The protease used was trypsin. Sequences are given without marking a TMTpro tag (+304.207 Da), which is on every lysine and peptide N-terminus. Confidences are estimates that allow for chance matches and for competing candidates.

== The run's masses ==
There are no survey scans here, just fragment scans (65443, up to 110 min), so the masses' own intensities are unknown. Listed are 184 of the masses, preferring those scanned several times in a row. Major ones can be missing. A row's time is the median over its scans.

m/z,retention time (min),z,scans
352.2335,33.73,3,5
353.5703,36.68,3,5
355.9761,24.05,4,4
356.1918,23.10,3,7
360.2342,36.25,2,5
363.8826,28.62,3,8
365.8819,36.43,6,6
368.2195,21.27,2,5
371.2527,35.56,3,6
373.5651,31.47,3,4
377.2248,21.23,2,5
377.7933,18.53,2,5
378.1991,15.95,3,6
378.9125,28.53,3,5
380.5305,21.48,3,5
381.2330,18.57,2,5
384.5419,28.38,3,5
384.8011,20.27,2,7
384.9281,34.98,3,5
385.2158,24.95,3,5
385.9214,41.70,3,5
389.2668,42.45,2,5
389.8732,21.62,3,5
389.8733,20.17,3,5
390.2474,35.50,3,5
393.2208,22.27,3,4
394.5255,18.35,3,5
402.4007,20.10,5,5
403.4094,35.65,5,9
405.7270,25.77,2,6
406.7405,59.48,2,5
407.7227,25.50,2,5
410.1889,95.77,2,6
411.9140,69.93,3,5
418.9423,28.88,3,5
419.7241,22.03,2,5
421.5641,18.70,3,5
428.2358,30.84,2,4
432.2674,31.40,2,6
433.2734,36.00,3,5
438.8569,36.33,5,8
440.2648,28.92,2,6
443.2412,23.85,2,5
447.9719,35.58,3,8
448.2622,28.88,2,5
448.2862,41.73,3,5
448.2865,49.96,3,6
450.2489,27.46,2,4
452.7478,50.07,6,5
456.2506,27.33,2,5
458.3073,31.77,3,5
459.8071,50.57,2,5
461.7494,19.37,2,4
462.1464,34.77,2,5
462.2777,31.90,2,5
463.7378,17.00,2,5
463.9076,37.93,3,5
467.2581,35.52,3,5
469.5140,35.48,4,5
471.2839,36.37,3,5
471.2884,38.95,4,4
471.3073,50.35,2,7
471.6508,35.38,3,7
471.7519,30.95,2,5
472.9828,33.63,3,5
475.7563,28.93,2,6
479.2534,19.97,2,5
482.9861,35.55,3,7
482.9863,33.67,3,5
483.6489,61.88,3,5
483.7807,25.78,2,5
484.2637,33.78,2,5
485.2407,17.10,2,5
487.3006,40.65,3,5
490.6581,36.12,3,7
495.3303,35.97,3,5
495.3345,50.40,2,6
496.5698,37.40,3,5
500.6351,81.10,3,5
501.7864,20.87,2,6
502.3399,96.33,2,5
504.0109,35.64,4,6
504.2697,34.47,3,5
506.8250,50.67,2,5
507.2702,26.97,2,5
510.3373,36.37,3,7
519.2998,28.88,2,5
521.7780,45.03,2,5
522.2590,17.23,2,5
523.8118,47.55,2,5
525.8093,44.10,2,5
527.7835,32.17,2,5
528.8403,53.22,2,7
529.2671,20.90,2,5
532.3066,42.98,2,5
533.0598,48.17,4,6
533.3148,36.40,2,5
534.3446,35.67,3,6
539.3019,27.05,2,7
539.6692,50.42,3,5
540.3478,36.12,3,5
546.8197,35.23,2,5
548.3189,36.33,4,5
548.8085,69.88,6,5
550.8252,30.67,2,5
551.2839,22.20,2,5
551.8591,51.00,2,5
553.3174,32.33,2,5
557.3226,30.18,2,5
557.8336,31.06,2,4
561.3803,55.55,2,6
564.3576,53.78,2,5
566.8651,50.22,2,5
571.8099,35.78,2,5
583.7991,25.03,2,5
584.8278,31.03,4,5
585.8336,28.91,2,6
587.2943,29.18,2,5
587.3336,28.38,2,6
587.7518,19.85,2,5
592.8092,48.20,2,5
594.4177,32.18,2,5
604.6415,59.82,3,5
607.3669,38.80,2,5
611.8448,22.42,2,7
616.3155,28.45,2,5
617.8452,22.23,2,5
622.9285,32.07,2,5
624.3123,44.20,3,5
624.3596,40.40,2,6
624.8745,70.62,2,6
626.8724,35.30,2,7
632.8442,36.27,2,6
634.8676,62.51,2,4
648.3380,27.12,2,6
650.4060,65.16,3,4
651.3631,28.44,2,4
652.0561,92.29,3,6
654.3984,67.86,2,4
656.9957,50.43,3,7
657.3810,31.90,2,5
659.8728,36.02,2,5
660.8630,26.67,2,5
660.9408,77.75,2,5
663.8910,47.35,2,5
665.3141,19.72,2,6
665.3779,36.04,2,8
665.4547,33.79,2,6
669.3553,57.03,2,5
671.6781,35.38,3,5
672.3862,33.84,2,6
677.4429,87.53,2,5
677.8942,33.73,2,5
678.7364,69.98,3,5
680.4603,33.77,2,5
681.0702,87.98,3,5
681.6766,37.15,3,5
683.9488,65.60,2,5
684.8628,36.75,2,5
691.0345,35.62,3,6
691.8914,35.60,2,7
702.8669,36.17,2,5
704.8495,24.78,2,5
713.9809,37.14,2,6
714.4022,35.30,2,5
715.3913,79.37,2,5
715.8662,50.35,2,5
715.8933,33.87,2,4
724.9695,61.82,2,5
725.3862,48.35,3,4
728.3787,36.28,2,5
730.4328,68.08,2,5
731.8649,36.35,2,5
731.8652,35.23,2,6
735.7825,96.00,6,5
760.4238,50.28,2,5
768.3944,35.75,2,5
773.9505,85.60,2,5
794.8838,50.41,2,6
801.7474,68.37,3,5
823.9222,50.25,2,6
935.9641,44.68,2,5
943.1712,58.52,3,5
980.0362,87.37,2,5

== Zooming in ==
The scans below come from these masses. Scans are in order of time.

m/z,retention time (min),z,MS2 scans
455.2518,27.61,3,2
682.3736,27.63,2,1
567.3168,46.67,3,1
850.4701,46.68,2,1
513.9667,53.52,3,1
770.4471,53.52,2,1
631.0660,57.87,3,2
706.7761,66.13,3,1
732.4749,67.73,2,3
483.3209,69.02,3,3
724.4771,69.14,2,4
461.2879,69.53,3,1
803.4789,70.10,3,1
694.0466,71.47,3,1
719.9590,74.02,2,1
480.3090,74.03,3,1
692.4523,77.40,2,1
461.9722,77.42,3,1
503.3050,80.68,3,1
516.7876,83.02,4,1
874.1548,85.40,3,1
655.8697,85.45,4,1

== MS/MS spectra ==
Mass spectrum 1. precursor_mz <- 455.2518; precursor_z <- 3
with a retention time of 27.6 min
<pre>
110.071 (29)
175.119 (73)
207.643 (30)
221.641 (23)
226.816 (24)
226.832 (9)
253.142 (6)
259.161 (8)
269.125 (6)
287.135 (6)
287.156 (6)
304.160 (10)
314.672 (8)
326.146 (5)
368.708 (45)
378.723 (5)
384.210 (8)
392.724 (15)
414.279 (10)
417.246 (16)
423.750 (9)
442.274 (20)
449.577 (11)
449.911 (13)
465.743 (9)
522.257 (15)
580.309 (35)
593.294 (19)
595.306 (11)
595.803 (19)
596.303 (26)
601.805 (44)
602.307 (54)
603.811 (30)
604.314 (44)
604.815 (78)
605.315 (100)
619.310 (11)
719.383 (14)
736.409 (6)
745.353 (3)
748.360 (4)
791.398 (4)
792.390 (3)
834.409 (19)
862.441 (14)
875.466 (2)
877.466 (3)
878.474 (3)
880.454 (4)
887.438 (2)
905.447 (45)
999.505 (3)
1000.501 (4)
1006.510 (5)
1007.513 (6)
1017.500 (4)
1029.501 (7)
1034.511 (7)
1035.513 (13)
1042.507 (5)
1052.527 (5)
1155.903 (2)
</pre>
Peak annotations:
- 110.071: immonium H
- 175.119: y_1
- 221.641: b_1^2
- 287.135: y_2-17
- 304.160: y_2
- 314.672: b_3^2
- 368.708: y_5^2
- 384.210: b_4-17^2
- 392.724: b_4^2
- 414.279: a_1
- 417.246: y_3
- 442.274: b_1
- 449.577: prec-17^3
- 449.911: prec-17^3 M+1
- 465.743: b_5-17^2
- 580.309: y_4
- 719.383: y_5-17
- 736.409: y_5
- 834.409: y_6-17
- 905.447: y_7-17
Peptide call: HADRYIER (prob. 99%)

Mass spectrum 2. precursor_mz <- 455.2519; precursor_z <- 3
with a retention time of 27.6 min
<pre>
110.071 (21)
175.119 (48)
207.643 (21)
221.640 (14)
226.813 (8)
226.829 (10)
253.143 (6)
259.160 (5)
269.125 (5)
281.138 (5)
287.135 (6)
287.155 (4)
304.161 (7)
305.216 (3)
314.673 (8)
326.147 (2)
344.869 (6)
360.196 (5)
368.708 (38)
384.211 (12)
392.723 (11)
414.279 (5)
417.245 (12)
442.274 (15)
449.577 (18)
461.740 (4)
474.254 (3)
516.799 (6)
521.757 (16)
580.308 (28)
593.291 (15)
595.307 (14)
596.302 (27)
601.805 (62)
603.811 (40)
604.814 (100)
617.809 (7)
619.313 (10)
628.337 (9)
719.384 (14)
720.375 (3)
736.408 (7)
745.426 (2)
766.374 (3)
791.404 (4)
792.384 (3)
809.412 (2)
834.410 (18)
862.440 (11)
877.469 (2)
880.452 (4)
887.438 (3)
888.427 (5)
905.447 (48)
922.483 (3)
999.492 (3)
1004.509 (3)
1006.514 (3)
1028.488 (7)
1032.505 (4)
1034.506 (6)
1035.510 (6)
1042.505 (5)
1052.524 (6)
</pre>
Same precursor as scan 1 and at about the same time. The peaks in common include that scan's b_3^2, b_4^2, y_1, y_2, y_3, y_4, y_5 and y_5^2.
Peak annotations:
- 110.071: immonium H
- 175.119: y_1
- 221.640: b_1^2
- 287.135: y_2-17
- 304.161: y_2
- 305.216: intact tag
- 314.673: b_3^2
- 360.196: y_5-17^2
- 368.708: y_5^2
- 384.211: b_4-17^2
- 392.723: b_4^2
- 414.279: a_1
- 417.245: y_3
- 442.274: b_1
- 449.577: prec-17^3
- 461.740: y_7^2
- 474.254: b_5^2
- 580.308: y_4
- 628.337: b_3
- 719.384: y_5-17
- 736.408: y_5
- 834.410: y_6-17
- 905.447: y_7-17
Peptide call: HADRYIER (prob. 99%)

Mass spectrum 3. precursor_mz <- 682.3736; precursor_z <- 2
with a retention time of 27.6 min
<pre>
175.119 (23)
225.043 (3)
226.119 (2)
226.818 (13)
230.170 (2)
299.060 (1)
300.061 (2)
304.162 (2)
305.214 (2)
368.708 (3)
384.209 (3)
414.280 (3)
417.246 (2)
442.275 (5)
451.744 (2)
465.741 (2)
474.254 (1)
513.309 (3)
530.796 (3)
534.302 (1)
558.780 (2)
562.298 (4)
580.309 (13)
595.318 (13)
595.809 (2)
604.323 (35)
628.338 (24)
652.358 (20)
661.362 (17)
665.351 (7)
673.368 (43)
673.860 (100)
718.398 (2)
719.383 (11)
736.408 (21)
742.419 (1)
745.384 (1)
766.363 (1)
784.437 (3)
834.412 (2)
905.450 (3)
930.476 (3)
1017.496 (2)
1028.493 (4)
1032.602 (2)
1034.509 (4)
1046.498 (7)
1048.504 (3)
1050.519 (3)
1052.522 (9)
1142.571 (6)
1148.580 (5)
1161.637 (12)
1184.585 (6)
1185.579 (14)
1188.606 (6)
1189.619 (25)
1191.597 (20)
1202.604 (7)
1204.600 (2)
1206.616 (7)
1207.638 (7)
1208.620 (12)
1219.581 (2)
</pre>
Same neutral mass as scan 1, in a different charge state and at about the same time. Shared peaks include that scan's b_1, y_1, y_2, y_3, y_4, y_5 and y_5^2.
Peak annotations:
- 175.119: y_1
- 304.162: y_2
- 305.214: intact tag
- 368.708: y_5^2
- 384.209: b_4-17^2
- 414.280: a_1
- 417.246: y_3
- 442.275: b_1
- 465.741: b_5-17^2
- 474.254: b_5^2
- 513.309: b_2
- 530.796: b_6^2
- 562.298: y_4-18
- 580.309: y_4
- 595.318: b_7^2
- 628.338: b_3
- 673.368: prec-18^2
- 673.860: prec-17^2
- 718.398: y_5-18
- 719.383: y_5-17
- 736.408: y_5
- 784.437: b_4
- 834.412: y_6-17
- 905.450: y_7-17
- 930.476: b_5-17
- 1161.637: a_7
- 1189.619: b_7
Peptide call: HADRYIER (prob. 99%)

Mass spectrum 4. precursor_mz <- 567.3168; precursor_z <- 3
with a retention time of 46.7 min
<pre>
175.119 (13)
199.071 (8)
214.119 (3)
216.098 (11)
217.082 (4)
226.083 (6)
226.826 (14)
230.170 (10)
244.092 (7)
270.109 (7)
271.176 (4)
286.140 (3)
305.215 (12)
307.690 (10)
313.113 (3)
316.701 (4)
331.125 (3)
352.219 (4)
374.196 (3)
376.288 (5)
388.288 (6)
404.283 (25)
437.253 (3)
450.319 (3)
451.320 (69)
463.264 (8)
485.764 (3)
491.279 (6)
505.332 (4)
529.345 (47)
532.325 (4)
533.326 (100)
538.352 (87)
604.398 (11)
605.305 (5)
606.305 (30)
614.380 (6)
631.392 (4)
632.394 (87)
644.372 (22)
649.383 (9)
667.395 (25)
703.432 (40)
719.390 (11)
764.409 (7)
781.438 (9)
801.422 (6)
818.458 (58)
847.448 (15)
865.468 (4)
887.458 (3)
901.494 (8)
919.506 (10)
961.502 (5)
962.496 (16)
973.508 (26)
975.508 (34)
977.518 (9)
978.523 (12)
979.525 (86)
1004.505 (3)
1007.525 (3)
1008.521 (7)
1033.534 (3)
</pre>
Peak annotations:
- 199.071: internal DT-18
- 216.098: internal TN
- 217.082: internal DT
- 226.083: internal NE-18
- 244.092: internal NE
- 286.140: internal VAD
- 305.215: intact tag
- 313.113: internal DTN-18
- 331.125: internal DTN
- 376.288: a_1
- 404.283: b_1
- 451.320: y_1
- 505.332: a_2
- 533.326: b_2
- 538.352: y_2
- 604.398: a_3
- 614.380: b_3-18
- 632.394: b_3
- 649.383: y_3-18
- 667.395: y_3
- 703.432: b_4
- 764.409: y_4-17
- 781.438: y_4
- 818.458: b_5
- 901.494: b_6-18
- 919.506: b_6
Peptide call: VEVADTNESK (prob. 99%)

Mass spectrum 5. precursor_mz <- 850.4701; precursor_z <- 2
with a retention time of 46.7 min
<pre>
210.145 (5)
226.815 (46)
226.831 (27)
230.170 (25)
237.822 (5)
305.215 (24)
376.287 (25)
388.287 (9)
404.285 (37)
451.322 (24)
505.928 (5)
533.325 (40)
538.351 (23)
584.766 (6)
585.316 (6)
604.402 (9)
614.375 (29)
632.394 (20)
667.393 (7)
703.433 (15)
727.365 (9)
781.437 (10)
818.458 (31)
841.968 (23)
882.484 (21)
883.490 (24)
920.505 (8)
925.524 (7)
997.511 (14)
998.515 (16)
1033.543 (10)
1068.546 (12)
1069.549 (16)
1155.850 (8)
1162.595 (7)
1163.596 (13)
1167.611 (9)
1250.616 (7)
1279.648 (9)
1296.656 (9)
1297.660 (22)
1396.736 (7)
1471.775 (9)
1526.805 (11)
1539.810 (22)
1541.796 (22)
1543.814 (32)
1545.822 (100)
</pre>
The same neutral mass as scan 4, in a different charge state and at about the same time. Shared peaks include scan 4's b_2, b_3, b_4, b_5, y_1, y_2, y_3 and y_4.
Peak annotations:
- 305.215: intact tag
- 376.287: a_1
- 404.285: b_1
- 451.322: y_1
- 533.325: b_2
- 538.351: y_2
- 604.402: a_3
- 614.375: b_3-18
- 632.394: b_3
- 667.393: y_3
- 703.433: b_4
- 781.437: y_4
- 818.458: b_5
- 841.968: prec-17^2
- 882.484: y_5
- 997.511: y_6
- 998.515: y_6 M+1
- 1033.543: b_7
- 1068.546: y_7
- 1162.595: b_8
- 1167.611: y_8
- 1279.648: y_9-17
- 1296.656: y_9
Peptide call: VEVADTNESK (prob. 99%)

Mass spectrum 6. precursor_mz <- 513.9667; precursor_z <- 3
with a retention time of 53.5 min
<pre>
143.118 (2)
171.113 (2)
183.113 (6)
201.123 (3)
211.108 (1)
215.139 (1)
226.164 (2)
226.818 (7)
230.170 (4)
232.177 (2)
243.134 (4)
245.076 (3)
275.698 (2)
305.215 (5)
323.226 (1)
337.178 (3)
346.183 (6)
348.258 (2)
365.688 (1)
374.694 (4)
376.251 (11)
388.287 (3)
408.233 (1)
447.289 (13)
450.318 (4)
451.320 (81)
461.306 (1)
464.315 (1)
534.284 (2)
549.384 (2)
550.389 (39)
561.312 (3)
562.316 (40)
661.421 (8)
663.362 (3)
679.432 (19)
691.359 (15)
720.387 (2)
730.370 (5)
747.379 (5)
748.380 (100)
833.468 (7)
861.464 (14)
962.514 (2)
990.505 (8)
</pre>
Peak annotations:
- 143.118: internal GL-28
- 171.113: internal GL
- 215.139: internal LE-28
- 226.164: y_1^2
- 243.134: internal LE
- 245.076: internal DE
- 275.698: y_2^2
- 305.215: intact tag
- 348.258: a_1
- 376.251: b_1
- 447.289: b_2
- 451.320: y_1
- 550.389: y_2
- 562.316: b_3
- 661.421: y_3-18
- 663.362: a_4
- 679.432: y_3
- 691.359: b_4
- 720.387: a_5
- 730.370: b_5-18
- 748.380: b_5
- 833.468: a_6
- 861.464: b_6
- 962.514: a_7
- 990.505: b_7
Peptide call: AADEGLEVK (prob. 99%)

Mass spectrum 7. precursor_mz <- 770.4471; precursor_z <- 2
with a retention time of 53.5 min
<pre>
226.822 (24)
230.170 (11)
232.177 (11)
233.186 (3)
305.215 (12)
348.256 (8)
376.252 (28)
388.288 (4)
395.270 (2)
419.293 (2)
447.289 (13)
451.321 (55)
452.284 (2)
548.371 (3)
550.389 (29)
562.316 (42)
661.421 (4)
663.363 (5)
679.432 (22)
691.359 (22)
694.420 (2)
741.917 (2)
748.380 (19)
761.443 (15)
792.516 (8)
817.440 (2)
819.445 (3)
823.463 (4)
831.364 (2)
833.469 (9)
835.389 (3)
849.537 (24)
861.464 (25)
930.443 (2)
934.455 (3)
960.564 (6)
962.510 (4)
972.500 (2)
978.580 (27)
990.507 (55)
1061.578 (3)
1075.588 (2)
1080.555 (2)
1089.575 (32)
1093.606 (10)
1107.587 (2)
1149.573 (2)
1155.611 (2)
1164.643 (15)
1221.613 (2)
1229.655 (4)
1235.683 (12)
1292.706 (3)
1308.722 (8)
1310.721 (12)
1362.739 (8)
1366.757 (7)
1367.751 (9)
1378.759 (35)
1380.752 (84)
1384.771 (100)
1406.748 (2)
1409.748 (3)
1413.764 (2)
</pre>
The same neutral mass as scan 6, at another charge and at about the same time. Recurring here: that scan's b_3, b_4, b_5, b_6, b_7, y_1, y_2 and y_3.
Peak annotations:
- 305.215: intact tag
- 348.256: a_1
- 376.252: b_1
- 419.293: a_2
- 447.289: b_2
- 451.321: y_1
- 550.389: y_2
- 562.316: b_3
- 661.421: y_3-18
- 663.363: a_4
- 679.432: y_3
- 691.359: b_4
- 748.380: b_5
- 761.443: prec-18^2
- 792.516: y_4
- 833.469: a_6
- 849.537: y_5
- 861.464: b_6
- 960.564: y_6-18
- 962.510: a_7
- 972.500: b_7-18
- 978.580: y_6
- 990.507: b_7
- 1061.578: a_8
- 1075.588: y_7-18
- 1089.575: b_8
- 1093.606: y_7
- 1164.643: y_8
Peptide call: AADEGLEVK (prob. 99%)

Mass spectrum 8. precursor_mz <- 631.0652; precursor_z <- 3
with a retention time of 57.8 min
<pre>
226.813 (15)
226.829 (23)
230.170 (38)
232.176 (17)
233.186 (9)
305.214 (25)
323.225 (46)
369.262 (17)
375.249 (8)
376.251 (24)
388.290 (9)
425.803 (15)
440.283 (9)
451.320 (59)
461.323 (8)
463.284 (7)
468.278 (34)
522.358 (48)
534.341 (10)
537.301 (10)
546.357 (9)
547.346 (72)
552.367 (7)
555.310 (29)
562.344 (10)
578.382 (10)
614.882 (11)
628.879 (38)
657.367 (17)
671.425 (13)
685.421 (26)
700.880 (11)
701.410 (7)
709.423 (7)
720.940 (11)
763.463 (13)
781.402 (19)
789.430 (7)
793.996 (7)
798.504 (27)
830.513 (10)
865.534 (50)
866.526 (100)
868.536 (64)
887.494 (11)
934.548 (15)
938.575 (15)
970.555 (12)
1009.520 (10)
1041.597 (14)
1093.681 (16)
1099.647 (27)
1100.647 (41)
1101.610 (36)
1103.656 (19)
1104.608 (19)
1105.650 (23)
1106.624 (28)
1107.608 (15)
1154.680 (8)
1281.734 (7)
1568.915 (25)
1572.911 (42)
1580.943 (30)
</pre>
Peak annotations:
- 305.214: intact tag
- 369.262: b_1^2
- 425.803: b_2^2
- 451.320: y_1
- 461.323: b_3^2
- 522.358: y_2
- 547.346: b_5^2
- 628.879: b_6^2
- 685.421: b_7^2
- 720.940: b_8^2
- 798.504: y_4
- 970.555: y_6
- 1041.597: y_7
- 1093.681: b_5
- 1154.680: y_8
Peptide call: KIAGDYIAK (prob. 99%)

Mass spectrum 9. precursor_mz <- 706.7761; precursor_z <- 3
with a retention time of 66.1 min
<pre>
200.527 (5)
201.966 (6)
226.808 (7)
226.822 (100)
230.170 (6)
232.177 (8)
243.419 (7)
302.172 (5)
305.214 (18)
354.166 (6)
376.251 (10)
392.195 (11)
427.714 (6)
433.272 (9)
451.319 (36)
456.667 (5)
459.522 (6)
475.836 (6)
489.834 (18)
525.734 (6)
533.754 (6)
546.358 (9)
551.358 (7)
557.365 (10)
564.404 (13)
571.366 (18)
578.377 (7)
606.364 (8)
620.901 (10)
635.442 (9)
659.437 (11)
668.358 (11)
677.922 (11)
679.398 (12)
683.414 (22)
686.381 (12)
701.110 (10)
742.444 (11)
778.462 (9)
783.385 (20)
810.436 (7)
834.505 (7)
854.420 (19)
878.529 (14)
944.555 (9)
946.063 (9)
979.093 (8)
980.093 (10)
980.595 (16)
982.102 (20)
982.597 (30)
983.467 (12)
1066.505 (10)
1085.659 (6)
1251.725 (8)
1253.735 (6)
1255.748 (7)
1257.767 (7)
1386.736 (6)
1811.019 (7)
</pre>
Peak annotations:
- 305.214: intact tag
- 451.319: y_1
- 489.834: b_3^2
- 564.404: y_2
- 571.366: b_4^2
- 620.901: b_5^2
- 635.442: y_3
- 677.922: b_6^2
- 742.444: b_7^2
- 834.505: b_9^2
- 878.529: y_5
Peptide call: KLQYVNEALK (prob. 99%)

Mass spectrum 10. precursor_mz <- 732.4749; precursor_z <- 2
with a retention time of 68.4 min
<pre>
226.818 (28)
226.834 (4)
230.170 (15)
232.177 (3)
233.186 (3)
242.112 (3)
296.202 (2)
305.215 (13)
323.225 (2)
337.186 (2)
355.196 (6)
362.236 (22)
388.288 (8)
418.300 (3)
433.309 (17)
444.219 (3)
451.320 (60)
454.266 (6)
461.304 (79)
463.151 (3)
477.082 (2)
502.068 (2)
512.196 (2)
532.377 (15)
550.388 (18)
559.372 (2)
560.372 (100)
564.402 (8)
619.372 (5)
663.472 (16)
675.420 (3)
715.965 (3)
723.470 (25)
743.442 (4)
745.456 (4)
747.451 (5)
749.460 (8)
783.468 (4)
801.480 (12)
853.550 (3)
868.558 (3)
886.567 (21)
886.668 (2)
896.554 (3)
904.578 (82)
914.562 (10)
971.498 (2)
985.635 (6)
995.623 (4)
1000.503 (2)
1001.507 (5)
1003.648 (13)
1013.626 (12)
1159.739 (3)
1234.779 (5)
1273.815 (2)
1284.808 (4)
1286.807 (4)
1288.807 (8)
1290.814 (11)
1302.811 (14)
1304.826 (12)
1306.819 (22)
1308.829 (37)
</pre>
Peak annotations:
- 242.112: internal P(ox)Q
- 305.215: intact tag
- 355.196: internal P(ox)QL
- 362.236: b_1
- 433.309: a_2
- 451.320: y_1
- 454.266: internal VP(ox)QL
- 461.304: b_2
- 532.377: a_3
- 550.388: y_2
- 560.372: b_3
- 663.472: y_3
- 723.470: prec-18^2
- 783.468: b_5-18
- 801.480: b_5
- 886.567: a_6
- 896.554: b_6-18
- 904.578: y_5
- 914.562: b_6
- 985.635: a_7
- 995.623: b_7-18
- 1003.648: y_6
- 1013.626: b_7
Peptide call: GVVP(ox)QLVK (prob. 75%)

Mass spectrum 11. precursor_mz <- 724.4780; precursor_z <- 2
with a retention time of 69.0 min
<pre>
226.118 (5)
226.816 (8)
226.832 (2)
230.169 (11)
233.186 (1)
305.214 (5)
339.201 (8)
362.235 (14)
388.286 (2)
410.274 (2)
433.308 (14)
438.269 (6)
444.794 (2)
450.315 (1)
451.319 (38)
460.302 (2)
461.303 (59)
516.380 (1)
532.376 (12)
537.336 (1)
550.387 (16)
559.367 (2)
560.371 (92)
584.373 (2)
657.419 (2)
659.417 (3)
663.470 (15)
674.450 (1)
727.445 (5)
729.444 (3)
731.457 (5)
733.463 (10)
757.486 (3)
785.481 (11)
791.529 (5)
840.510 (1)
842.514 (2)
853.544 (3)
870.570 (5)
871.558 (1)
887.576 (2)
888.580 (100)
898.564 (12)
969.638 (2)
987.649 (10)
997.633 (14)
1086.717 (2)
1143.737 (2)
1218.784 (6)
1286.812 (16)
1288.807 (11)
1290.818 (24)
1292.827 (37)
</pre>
Peak annotations:
- 226.118: internal PQ
- 305.214: intact tag
- 339.201: internal PQL
- 362.235: b_1
- 433.308: a_2
- 438.269: internal VPQL
- 444.794: y_5^2
- 451.319: y_1
- 461.303: b_2
- 532.376: a_3
- 550.387: y_2
- 560.371: b_3
- 657.419: b_4
- 663.470: y_3
- 757.486: a_5
- 785.481: b_5
- 791.529: y_4
- 870.570: a_6
- 871.558: y_5-17
- 888.580: y_5
- 898.564: b_6
- 969.638: a_7
- 987.649: y_6
- 997.633: b_7
- 1086.717: y_7
Peptide call: GVVPQLVK (prob. 99%)

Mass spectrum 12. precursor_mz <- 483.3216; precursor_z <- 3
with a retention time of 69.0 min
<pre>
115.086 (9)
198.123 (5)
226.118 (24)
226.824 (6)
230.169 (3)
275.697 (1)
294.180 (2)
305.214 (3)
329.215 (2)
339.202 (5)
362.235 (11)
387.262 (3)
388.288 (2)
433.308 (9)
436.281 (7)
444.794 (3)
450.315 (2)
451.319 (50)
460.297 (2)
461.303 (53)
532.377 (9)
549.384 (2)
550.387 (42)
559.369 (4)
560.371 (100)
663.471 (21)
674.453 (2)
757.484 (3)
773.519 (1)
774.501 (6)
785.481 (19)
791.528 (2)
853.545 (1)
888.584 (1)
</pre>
The same neutral mass as scan 11, at another charge and at about the same time. Shared peaks include scan 11's b_3, b_5, y_1, y_2, y_3, y_4, y_5 and y_5^2.
Peak annotations:
- 198.123: internal PQ-28
- 226.118: internal PQ
- 275.697: y_2^2
- 305.214: intact tag
- 339.202: internal PQL
- 362.235: b_1
- 433.308: a_2
- 436.281: y_5-17^2
- 444.794: y_5^2
- 451.319: y_1
- 461.303: b_2
- 532.377: a_3
- 550.387: y_2
- 560.371: b_3
- 663.471: y_3
- 757.484: a_5
- 773.519: y_4-18
- 774.501: y_4-17
- 785.481: b_5
- 791.528: y_4
- 888.584: y_5
Peptide call: GVVPQLVK (prob. 99%)

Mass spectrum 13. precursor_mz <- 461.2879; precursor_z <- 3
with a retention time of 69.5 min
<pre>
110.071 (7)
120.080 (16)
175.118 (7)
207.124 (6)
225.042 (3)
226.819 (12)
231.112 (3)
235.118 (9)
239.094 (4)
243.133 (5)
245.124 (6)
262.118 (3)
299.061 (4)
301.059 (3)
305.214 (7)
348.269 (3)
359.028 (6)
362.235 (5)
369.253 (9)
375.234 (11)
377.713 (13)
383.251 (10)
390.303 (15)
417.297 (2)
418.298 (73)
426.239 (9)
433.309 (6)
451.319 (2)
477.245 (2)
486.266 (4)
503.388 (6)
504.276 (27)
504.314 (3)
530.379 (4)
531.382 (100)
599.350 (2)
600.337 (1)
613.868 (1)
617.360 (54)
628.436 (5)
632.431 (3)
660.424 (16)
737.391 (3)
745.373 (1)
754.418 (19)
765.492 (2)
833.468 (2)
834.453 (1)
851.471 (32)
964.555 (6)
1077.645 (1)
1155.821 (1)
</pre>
Peak annotations:
- 110.071: immonium H
- 175.118: y_1
- 207.124: internal PH-28
- 235.118: internal PH
- 243.133: internal LE
- 245.124: y_2-17
- 305.214: intact tag
- 375.234: y_3
- 377.713: y_6^2
- 383.251: b_4^2
- 390.303: a_1
- 418.298: b_1
- 426.239: y_7^2
- 477.245: internal PHLE
- 486.266: y_4-18
- 503.388: a_2
- 504.276: y_4
- 504.314: b_6^2
- 531.382: b_2
- 599.350: y_5-18
- 600.337: y_5-17
- 617.360: y_5
- 628.436: b_3
- 737.391: y_6-17
- 754.418: y_6
- 765.492: b_4
- 833.468: y_7-18
- 834.453: y_7-17
- 851.471: y_7
- 964.555: y_8
Peptide call: LLPHLEISR (prob. 80%); or LLPHIEISR (prob. 20%)

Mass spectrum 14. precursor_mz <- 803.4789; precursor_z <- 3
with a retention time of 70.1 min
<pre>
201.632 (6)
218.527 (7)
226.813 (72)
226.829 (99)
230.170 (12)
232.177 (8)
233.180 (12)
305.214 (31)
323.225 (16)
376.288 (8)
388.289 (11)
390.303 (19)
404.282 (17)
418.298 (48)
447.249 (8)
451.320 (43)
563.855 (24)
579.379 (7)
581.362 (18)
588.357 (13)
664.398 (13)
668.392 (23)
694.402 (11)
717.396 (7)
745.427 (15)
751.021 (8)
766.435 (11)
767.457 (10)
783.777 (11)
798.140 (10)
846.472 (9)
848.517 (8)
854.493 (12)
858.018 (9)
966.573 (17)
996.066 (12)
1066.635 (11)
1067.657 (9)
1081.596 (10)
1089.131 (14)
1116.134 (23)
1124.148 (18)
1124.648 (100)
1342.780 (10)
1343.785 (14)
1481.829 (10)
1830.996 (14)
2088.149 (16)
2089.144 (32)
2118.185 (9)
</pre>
Peak annotations:
- 305.214: intact tag
- 390.303: a_1
- 418.298: b_1
- 451.320: y_1
- 563.855: y_4^2
- 581.362: b_2
- 668.392: b_3
- 694.402: y_3
- 767.457: b_4
- 854.493: b_5
- 858.018: b_10^2
- 996.066: y_12^2
- 1066.635: b_7
- 1342.780: y_6
- 1343.785: y_6 M+1
Peptide call: IYSVSLVTDKNEK (prob. 99%)

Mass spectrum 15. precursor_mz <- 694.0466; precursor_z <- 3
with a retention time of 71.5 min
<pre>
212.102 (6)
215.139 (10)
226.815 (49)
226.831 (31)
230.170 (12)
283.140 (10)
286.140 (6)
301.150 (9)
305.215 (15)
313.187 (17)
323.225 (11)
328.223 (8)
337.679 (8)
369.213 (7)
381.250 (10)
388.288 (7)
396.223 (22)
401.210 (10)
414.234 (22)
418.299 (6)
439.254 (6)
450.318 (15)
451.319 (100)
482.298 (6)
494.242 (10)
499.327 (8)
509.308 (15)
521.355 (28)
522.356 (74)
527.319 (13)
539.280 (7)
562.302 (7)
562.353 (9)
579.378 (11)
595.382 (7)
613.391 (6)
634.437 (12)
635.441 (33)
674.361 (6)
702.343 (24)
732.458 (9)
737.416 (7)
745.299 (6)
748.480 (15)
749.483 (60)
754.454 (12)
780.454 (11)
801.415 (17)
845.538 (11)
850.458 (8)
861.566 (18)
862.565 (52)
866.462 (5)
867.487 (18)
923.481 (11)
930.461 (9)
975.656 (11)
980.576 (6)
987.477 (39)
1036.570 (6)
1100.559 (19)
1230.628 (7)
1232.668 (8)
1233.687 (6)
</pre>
Peak annotations:
- 286.140: internal VEG
- 305.215: intact tag
- 451.319: y_1
- 539.280: b_2
- 562.353: y_2-17
- 579.378: y_2
- 702.343: b_3
- 737.416: b_4-64
- 780.454: y_4
- 801.415: b_4
- 850.458: y_5-17
- 866.462: b_5-64
- 867.487: y_5
- 923.481: b_6-64
- 930.461: b_5
- 980.576: y_6
- 987.477: b_6
- 1036.570: b_7-64
- 1100.559: b_7
Peptide call: M(ox)SYVEGLLSSNQK (prob. 99%)

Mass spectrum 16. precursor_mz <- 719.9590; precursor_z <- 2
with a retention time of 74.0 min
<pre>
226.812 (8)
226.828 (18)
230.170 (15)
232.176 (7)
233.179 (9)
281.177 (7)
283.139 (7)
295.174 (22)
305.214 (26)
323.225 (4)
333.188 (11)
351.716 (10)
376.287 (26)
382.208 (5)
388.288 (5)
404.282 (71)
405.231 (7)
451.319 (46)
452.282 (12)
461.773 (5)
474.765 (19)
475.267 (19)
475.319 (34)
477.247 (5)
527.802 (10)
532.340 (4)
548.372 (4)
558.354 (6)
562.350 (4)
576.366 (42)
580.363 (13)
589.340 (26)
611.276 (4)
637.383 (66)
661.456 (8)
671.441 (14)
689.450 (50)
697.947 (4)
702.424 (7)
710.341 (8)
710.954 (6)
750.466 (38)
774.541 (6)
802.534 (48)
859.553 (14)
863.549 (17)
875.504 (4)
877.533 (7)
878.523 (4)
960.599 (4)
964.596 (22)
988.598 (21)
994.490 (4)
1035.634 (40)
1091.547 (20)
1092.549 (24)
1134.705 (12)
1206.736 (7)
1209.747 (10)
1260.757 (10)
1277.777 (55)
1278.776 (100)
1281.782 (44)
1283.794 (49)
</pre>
Peak annotations:
- 305.214: intact tag
- 376.287: a_1
- 404.282: b_1
- 451.319: y_1
- 475.319: b_2
- 548.372: a_3
- 558.354: b_3-18
- 562.350: y_2-18
- 576.366: b_3
- 580.363: y_2
- 637.383: y_3
- 661.456: a_4
- 671.441: b_4-18
- 689.450: b_4
- 710.954: prec-18^2
- 750.466: y_4
- 774.541: a_5
- 802.534: b_5
- 859.553: b_6
- 863.549: y_5
- 960.599: a_7
- 964.596: y_6
- 988.598: b_7
- 1035.634: y_7
Peptide call: VATLLGEK (prob. 99%)
Likely also present: FHLYTVPGQVVYDASR [z=3] - y_3 333.188, b_2 589.340, y_5 611.276, b_3 702.424, y_6 710.341, y_9 994.490, y_10 1091.547

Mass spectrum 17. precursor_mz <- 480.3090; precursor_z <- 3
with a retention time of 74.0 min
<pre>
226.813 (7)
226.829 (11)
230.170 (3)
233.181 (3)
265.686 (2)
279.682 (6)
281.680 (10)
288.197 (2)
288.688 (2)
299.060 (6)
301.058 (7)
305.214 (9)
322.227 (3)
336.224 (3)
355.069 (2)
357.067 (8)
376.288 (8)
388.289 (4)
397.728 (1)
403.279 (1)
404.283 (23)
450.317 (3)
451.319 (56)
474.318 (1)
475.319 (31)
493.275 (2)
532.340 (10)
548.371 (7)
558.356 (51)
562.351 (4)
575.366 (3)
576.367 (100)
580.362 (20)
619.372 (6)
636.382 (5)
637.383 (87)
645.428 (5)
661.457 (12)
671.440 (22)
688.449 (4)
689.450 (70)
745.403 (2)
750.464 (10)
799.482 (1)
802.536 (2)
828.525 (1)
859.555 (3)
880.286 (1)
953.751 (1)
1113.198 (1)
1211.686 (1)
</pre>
Same neutral mass as scan 16, at another charge and at about the same time. Shared peaks include that scan's b_3, b_4, b_5, b_6, y_1, y_2, y_3 and y_4.
Peak annotations:
- 281.680: y_2-18^2
- 305.214: intact tag
- 376.288: a_1
- 404.283: b_1
- 451.319: y_1
- 475.319: b_2
- 548.371: a_3
- 558.356: b_3-18
- 562.351: y_2-18
- 576.367: b_3
- 580.362: y_2
- 619.372: y_3-18
- 637.383: y_3
- 661.457: a_4
- 671.440: b_4-18
- 689.450: b_4
- 750.464: y_4
- 802.536: b_5
- 859.555: b_6
Peptide call: VATLLGEK (prob. 99%)

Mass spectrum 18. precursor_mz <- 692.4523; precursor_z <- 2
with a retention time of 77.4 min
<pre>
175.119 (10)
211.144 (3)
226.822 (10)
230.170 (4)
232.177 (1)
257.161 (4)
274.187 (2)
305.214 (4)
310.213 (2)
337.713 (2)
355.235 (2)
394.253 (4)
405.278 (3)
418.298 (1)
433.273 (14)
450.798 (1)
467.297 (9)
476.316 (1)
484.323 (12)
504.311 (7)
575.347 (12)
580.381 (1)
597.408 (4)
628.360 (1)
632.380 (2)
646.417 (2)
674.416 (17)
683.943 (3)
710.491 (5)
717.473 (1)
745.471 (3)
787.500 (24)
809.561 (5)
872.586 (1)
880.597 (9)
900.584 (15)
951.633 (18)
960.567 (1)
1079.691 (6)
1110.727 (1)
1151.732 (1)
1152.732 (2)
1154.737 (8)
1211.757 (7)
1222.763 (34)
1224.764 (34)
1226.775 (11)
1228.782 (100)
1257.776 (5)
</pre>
Peak annotations:
- 175.119: y_1
- 211.144: internal IP
- 257.161: y_2-17
- 274.187: y_2
- 305.214: intact tag
- 310.213: internal PIV
- 355.235: internal AAVL
- 433.273: b_1
- 467.297: y_4-17
- 476.316: y_9^2
- 484.323: y_4
- 504.311: b_2
- 575.347: b_3
- 580.381: y_5-17
- 597.408: y_5
- 646.417: a_4
- 674.416: b_4
- 683.943: prec-17^2
- 710.491: y_6
- 787.500: b_5
- 809.561: y_7
- 872.586: a_6
- 880.597: y_8
- 900.584: b_6
- 951.633: y_9
- 1110.727: b_8
Peptide call: QAAVLIPIVR (prob. 99%)

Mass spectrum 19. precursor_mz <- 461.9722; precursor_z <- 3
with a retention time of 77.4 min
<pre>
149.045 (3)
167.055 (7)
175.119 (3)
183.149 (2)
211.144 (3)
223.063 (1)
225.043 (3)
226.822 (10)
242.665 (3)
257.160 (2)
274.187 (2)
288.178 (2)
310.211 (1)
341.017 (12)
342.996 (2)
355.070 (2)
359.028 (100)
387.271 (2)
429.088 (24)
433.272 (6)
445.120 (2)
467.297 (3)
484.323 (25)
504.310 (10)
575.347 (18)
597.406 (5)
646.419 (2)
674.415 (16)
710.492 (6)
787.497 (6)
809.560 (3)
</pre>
The same neutral mass as scan 18, at another charge and at about the same time. The peaks in common include scan 18's b_4, b_5, y_1, y_2, y_4, y_5, y_6 and y_7.
Peak annotations:
- 175.119: y_1
- 242.665: y_4^2
- 257.160: y_2-17
- 274.187: y_2
- 310.211: internal PIV
- 387.271: y_3
- 433.272: b_1
- 467.297: y_4-17
- 484.323: y_4
- 504.310: b_2
- 575.347: b_3
- 597.406: y_5
- 646.419: a_4
- 674.415: b_4
- 710.492: y_6
- 787.497: b_5
- 809.560: y_7
Peptide call: QAAVLIPIVR (prob. 99%)

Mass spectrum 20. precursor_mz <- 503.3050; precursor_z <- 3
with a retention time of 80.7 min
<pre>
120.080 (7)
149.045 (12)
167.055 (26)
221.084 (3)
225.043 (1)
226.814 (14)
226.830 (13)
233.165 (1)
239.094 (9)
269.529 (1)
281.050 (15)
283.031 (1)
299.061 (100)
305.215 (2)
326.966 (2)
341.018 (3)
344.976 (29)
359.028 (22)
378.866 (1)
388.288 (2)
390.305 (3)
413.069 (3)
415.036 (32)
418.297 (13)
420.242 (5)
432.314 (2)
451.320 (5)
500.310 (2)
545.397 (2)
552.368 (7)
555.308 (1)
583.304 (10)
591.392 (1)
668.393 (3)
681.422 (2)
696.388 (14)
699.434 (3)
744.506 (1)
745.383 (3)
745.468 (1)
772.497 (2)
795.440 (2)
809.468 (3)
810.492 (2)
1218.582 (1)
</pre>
Peak annotations:
- 120.080: immonium F
- 305.215: intact tag
- 420.242: b_1
- 451.320: y_1
- 552.368: y_2
- 555.308: a_2
- 583.304: b_2
- 668.393: a_3
- 681.422: y_3-18
- 696.388: b_3
- 699.434: y_3
- 809.468: b_4
Peptide call: DYLLFTK (prob. 99%)

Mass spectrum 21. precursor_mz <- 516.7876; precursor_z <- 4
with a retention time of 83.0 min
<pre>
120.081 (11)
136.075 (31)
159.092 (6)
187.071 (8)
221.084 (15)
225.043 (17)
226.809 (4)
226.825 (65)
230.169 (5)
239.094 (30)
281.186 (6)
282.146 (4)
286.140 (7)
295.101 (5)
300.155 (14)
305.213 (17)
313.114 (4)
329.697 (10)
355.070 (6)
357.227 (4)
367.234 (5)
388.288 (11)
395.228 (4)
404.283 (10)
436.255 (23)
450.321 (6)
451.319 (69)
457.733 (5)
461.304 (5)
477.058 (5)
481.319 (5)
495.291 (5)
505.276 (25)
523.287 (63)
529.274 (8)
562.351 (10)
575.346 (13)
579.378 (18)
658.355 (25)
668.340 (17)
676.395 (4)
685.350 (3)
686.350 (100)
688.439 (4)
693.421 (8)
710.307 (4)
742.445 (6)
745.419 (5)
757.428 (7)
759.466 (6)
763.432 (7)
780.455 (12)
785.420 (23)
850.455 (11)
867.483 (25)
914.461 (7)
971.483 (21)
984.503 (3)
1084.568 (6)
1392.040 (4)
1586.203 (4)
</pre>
Against scan 15, the neutral mass is about 16.00 Da lighter. The peaks in common include that scan's y_1, y_2, y_4 and y_5. Moved by the same mass: scan 15's b_2 to 523.287, b_3 to 686.350, b_4 to 785.420, b_5 to 914.461, b_6 to 971.483.
Peak annotations:
- 136.075: immonium Y
- 187.071: internal EG
- 282.146: internal EGL-18
- 286.140: internal VEG
- 300.155: internal EGL
- 305.213: intact tag
- 436.255: b_1
- 451.319: y_1
- 495.291: a_2
- 505.276: b_2-18
- 523.287: b_2
- 562.351: y_2-17
- 579.378: y_2
- 658.355: a_3
- 668.340: b_3-18
- 676.395: y_3-17
- 686.350: b_3
- 693.421: y_3
- 757.428: a_4
- 763.432: y_4-17
- 780.455: y_4
- 785.420: b_4
- 850.455: y_5-17
- 867.483: y_5
- 914.461: b_5
- 971.483: b_6
- 1084.568: b_7
Peptide call: MSYVEGLLSSNQK (prob. 99%)

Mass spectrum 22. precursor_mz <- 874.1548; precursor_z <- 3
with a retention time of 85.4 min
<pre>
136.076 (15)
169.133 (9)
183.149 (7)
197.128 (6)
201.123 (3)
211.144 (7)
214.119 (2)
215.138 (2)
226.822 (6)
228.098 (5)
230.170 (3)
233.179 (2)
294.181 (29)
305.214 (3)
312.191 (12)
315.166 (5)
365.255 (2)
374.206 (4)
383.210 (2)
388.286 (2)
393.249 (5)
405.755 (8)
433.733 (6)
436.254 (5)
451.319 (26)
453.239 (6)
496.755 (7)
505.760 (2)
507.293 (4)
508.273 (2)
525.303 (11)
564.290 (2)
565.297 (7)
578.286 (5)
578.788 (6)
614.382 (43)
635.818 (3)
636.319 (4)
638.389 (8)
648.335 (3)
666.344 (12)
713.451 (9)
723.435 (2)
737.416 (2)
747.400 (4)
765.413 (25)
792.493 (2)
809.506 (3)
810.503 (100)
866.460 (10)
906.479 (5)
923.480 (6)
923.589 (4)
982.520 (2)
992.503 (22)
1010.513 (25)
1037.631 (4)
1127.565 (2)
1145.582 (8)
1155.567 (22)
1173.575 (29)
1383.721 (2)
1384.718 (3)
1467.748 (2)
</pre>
Peak annotations:
- 136.076: immonium Y
- 169.133: internal PV-28
- 183.149: internal PL-28
- 197.128: internal PV
- 201.123: internal TV
- 211.144: internal PL
- 214.119: internal VN
- 215.138: internal LT
- 294.181: internal PLT-18
- 305.214: intact tag
- 312.191: internal PLT
- 315.166: internal TVN
- 374.206: internal YPL
- 405.755: y_4^2
- 436.254: b_1
- 451.319: y_1
- 525.303: internal PLTVN
- 565.297: b_2
- 614.382: y_2
- 638.389: internal PLTVNI
- 648.335: b_3-18
- 666.344: b_3
- 713.451: y_3
- 737.416: a_4
- 747.400: b_4-18
- 765.413: b_4
- 792.493: y_4-18
- 810.503: y_4
- 866.460: b_5
- 923.480: b_6
- 923.589: y_5
- 982.520: a_7
- 992.503: b_7-18
- 1010.513: b_7
- 1037.631: y_6
- 1145.582: a_8
- 1155.567: b_8-18
- 1173.575: b_8
- 1383.721: b_10
Peptide call: METVTGSYPLTVNIPVYK (prob. 99%)

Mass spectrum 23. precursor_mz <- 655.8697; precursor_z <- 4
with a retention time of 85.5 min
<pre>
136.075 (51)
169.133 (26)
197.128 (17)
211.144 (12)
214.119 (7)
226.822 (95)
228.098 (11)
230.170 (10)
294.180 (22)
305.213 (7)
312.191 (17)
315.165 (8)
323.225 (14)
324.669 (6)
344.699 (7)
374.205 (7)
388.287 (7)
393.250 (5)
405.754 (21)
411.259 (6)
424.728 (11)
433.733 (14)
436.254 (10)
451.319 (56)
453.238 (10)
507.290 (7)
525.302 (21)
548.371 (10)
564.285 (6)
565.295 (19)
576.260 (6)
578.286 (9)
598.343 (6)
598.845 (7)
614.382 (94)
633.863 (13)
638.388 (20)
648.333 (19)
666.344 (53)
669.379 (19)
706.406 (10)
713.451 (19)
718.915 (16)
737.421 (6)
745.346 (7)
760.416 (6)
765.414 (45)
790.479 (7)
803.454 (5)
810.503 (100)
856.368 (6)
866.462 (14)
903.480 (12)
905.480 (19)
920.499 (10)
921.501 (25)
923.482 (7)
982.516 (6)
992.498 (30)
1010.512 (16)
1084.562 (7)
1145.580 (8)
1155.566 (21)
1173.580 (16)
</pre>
The same neutral mass as scan 22, at another charge and at about the same time. The peaks in common include scan 22's b_6, b_7, b_8, y_1, y_2, y_3, y_4 and y_4^2.
Peak annotations:
- 136.075: immonium Y
- 169.133: internal PV-28
- 197.128: internal PV
- 211.144: internal PL
- 214.119: internal VN
- 294.180: internal PLT-18
- 305.213: intact tag
- 312.191: internal PLT
- 315.165: internal TVN
- 374.205: internal YPL
- 405.754: y_4^2
- 411.259: internal PLTV
- 436.254: b_1
- 451.319: y_1
- 525.302: internal PLTVN
- 565.295: b_2
- 614.382: y_2
- 638.388: internal PLTVNI
- 648.333: b_3-18
- 666.344: b_3
- 713.451: y_3
- 737.421: a_4
- 765.414: b_4
- 810.503: y_4
- 866.462: b_5
- 923.482: b_6
- 982.516: a_7
- 992.498: b_7-18
- 1010.512: b_7
- 1145.580: a_8
- 1155.566: b_8-18
- 1173.580: b_8
Peptide call: METVTGSYPLTVNIPVYK (prob. 99%)

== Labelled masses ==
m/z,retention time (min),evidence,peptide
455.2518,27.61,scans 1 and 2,HADRYIER
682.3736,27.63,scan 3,HADRYIER
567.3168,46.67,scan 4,VEVADTNESK
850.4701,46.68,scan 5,VEVADTNESK
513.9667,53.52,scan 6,AADEGLEVK
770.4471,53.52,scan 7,AADEGLEVK
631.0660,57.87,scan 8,KIAGDYIAK
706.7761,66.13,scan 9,KLQYVNEALK
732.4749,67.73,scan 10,GVVP(ox)QLVK (uncertain)
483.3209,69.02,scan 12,GVVPQLVK
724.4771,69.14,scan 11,GVVPQLVK
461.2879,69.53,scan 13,LLPHLEISR (I or L uncertain)
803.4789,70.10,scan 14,IYSVSLVTDKNEK
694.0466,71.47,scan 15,M(ox)SYVEGLLSSNQK
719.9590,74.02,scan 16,VATLLGEK
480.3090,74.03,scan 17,VATLLGEK
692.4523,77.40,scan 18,QAAVLIPIVR
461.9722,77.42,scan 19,QAAVLIPIVR
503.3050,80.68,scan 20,DYLLFTK
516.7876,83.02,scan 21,MSYVEGLLSSNQK
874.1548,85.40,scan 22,METVTGSYPLTVNIPVYK
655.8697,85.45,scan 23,METVTGSYPLTVNIPVYK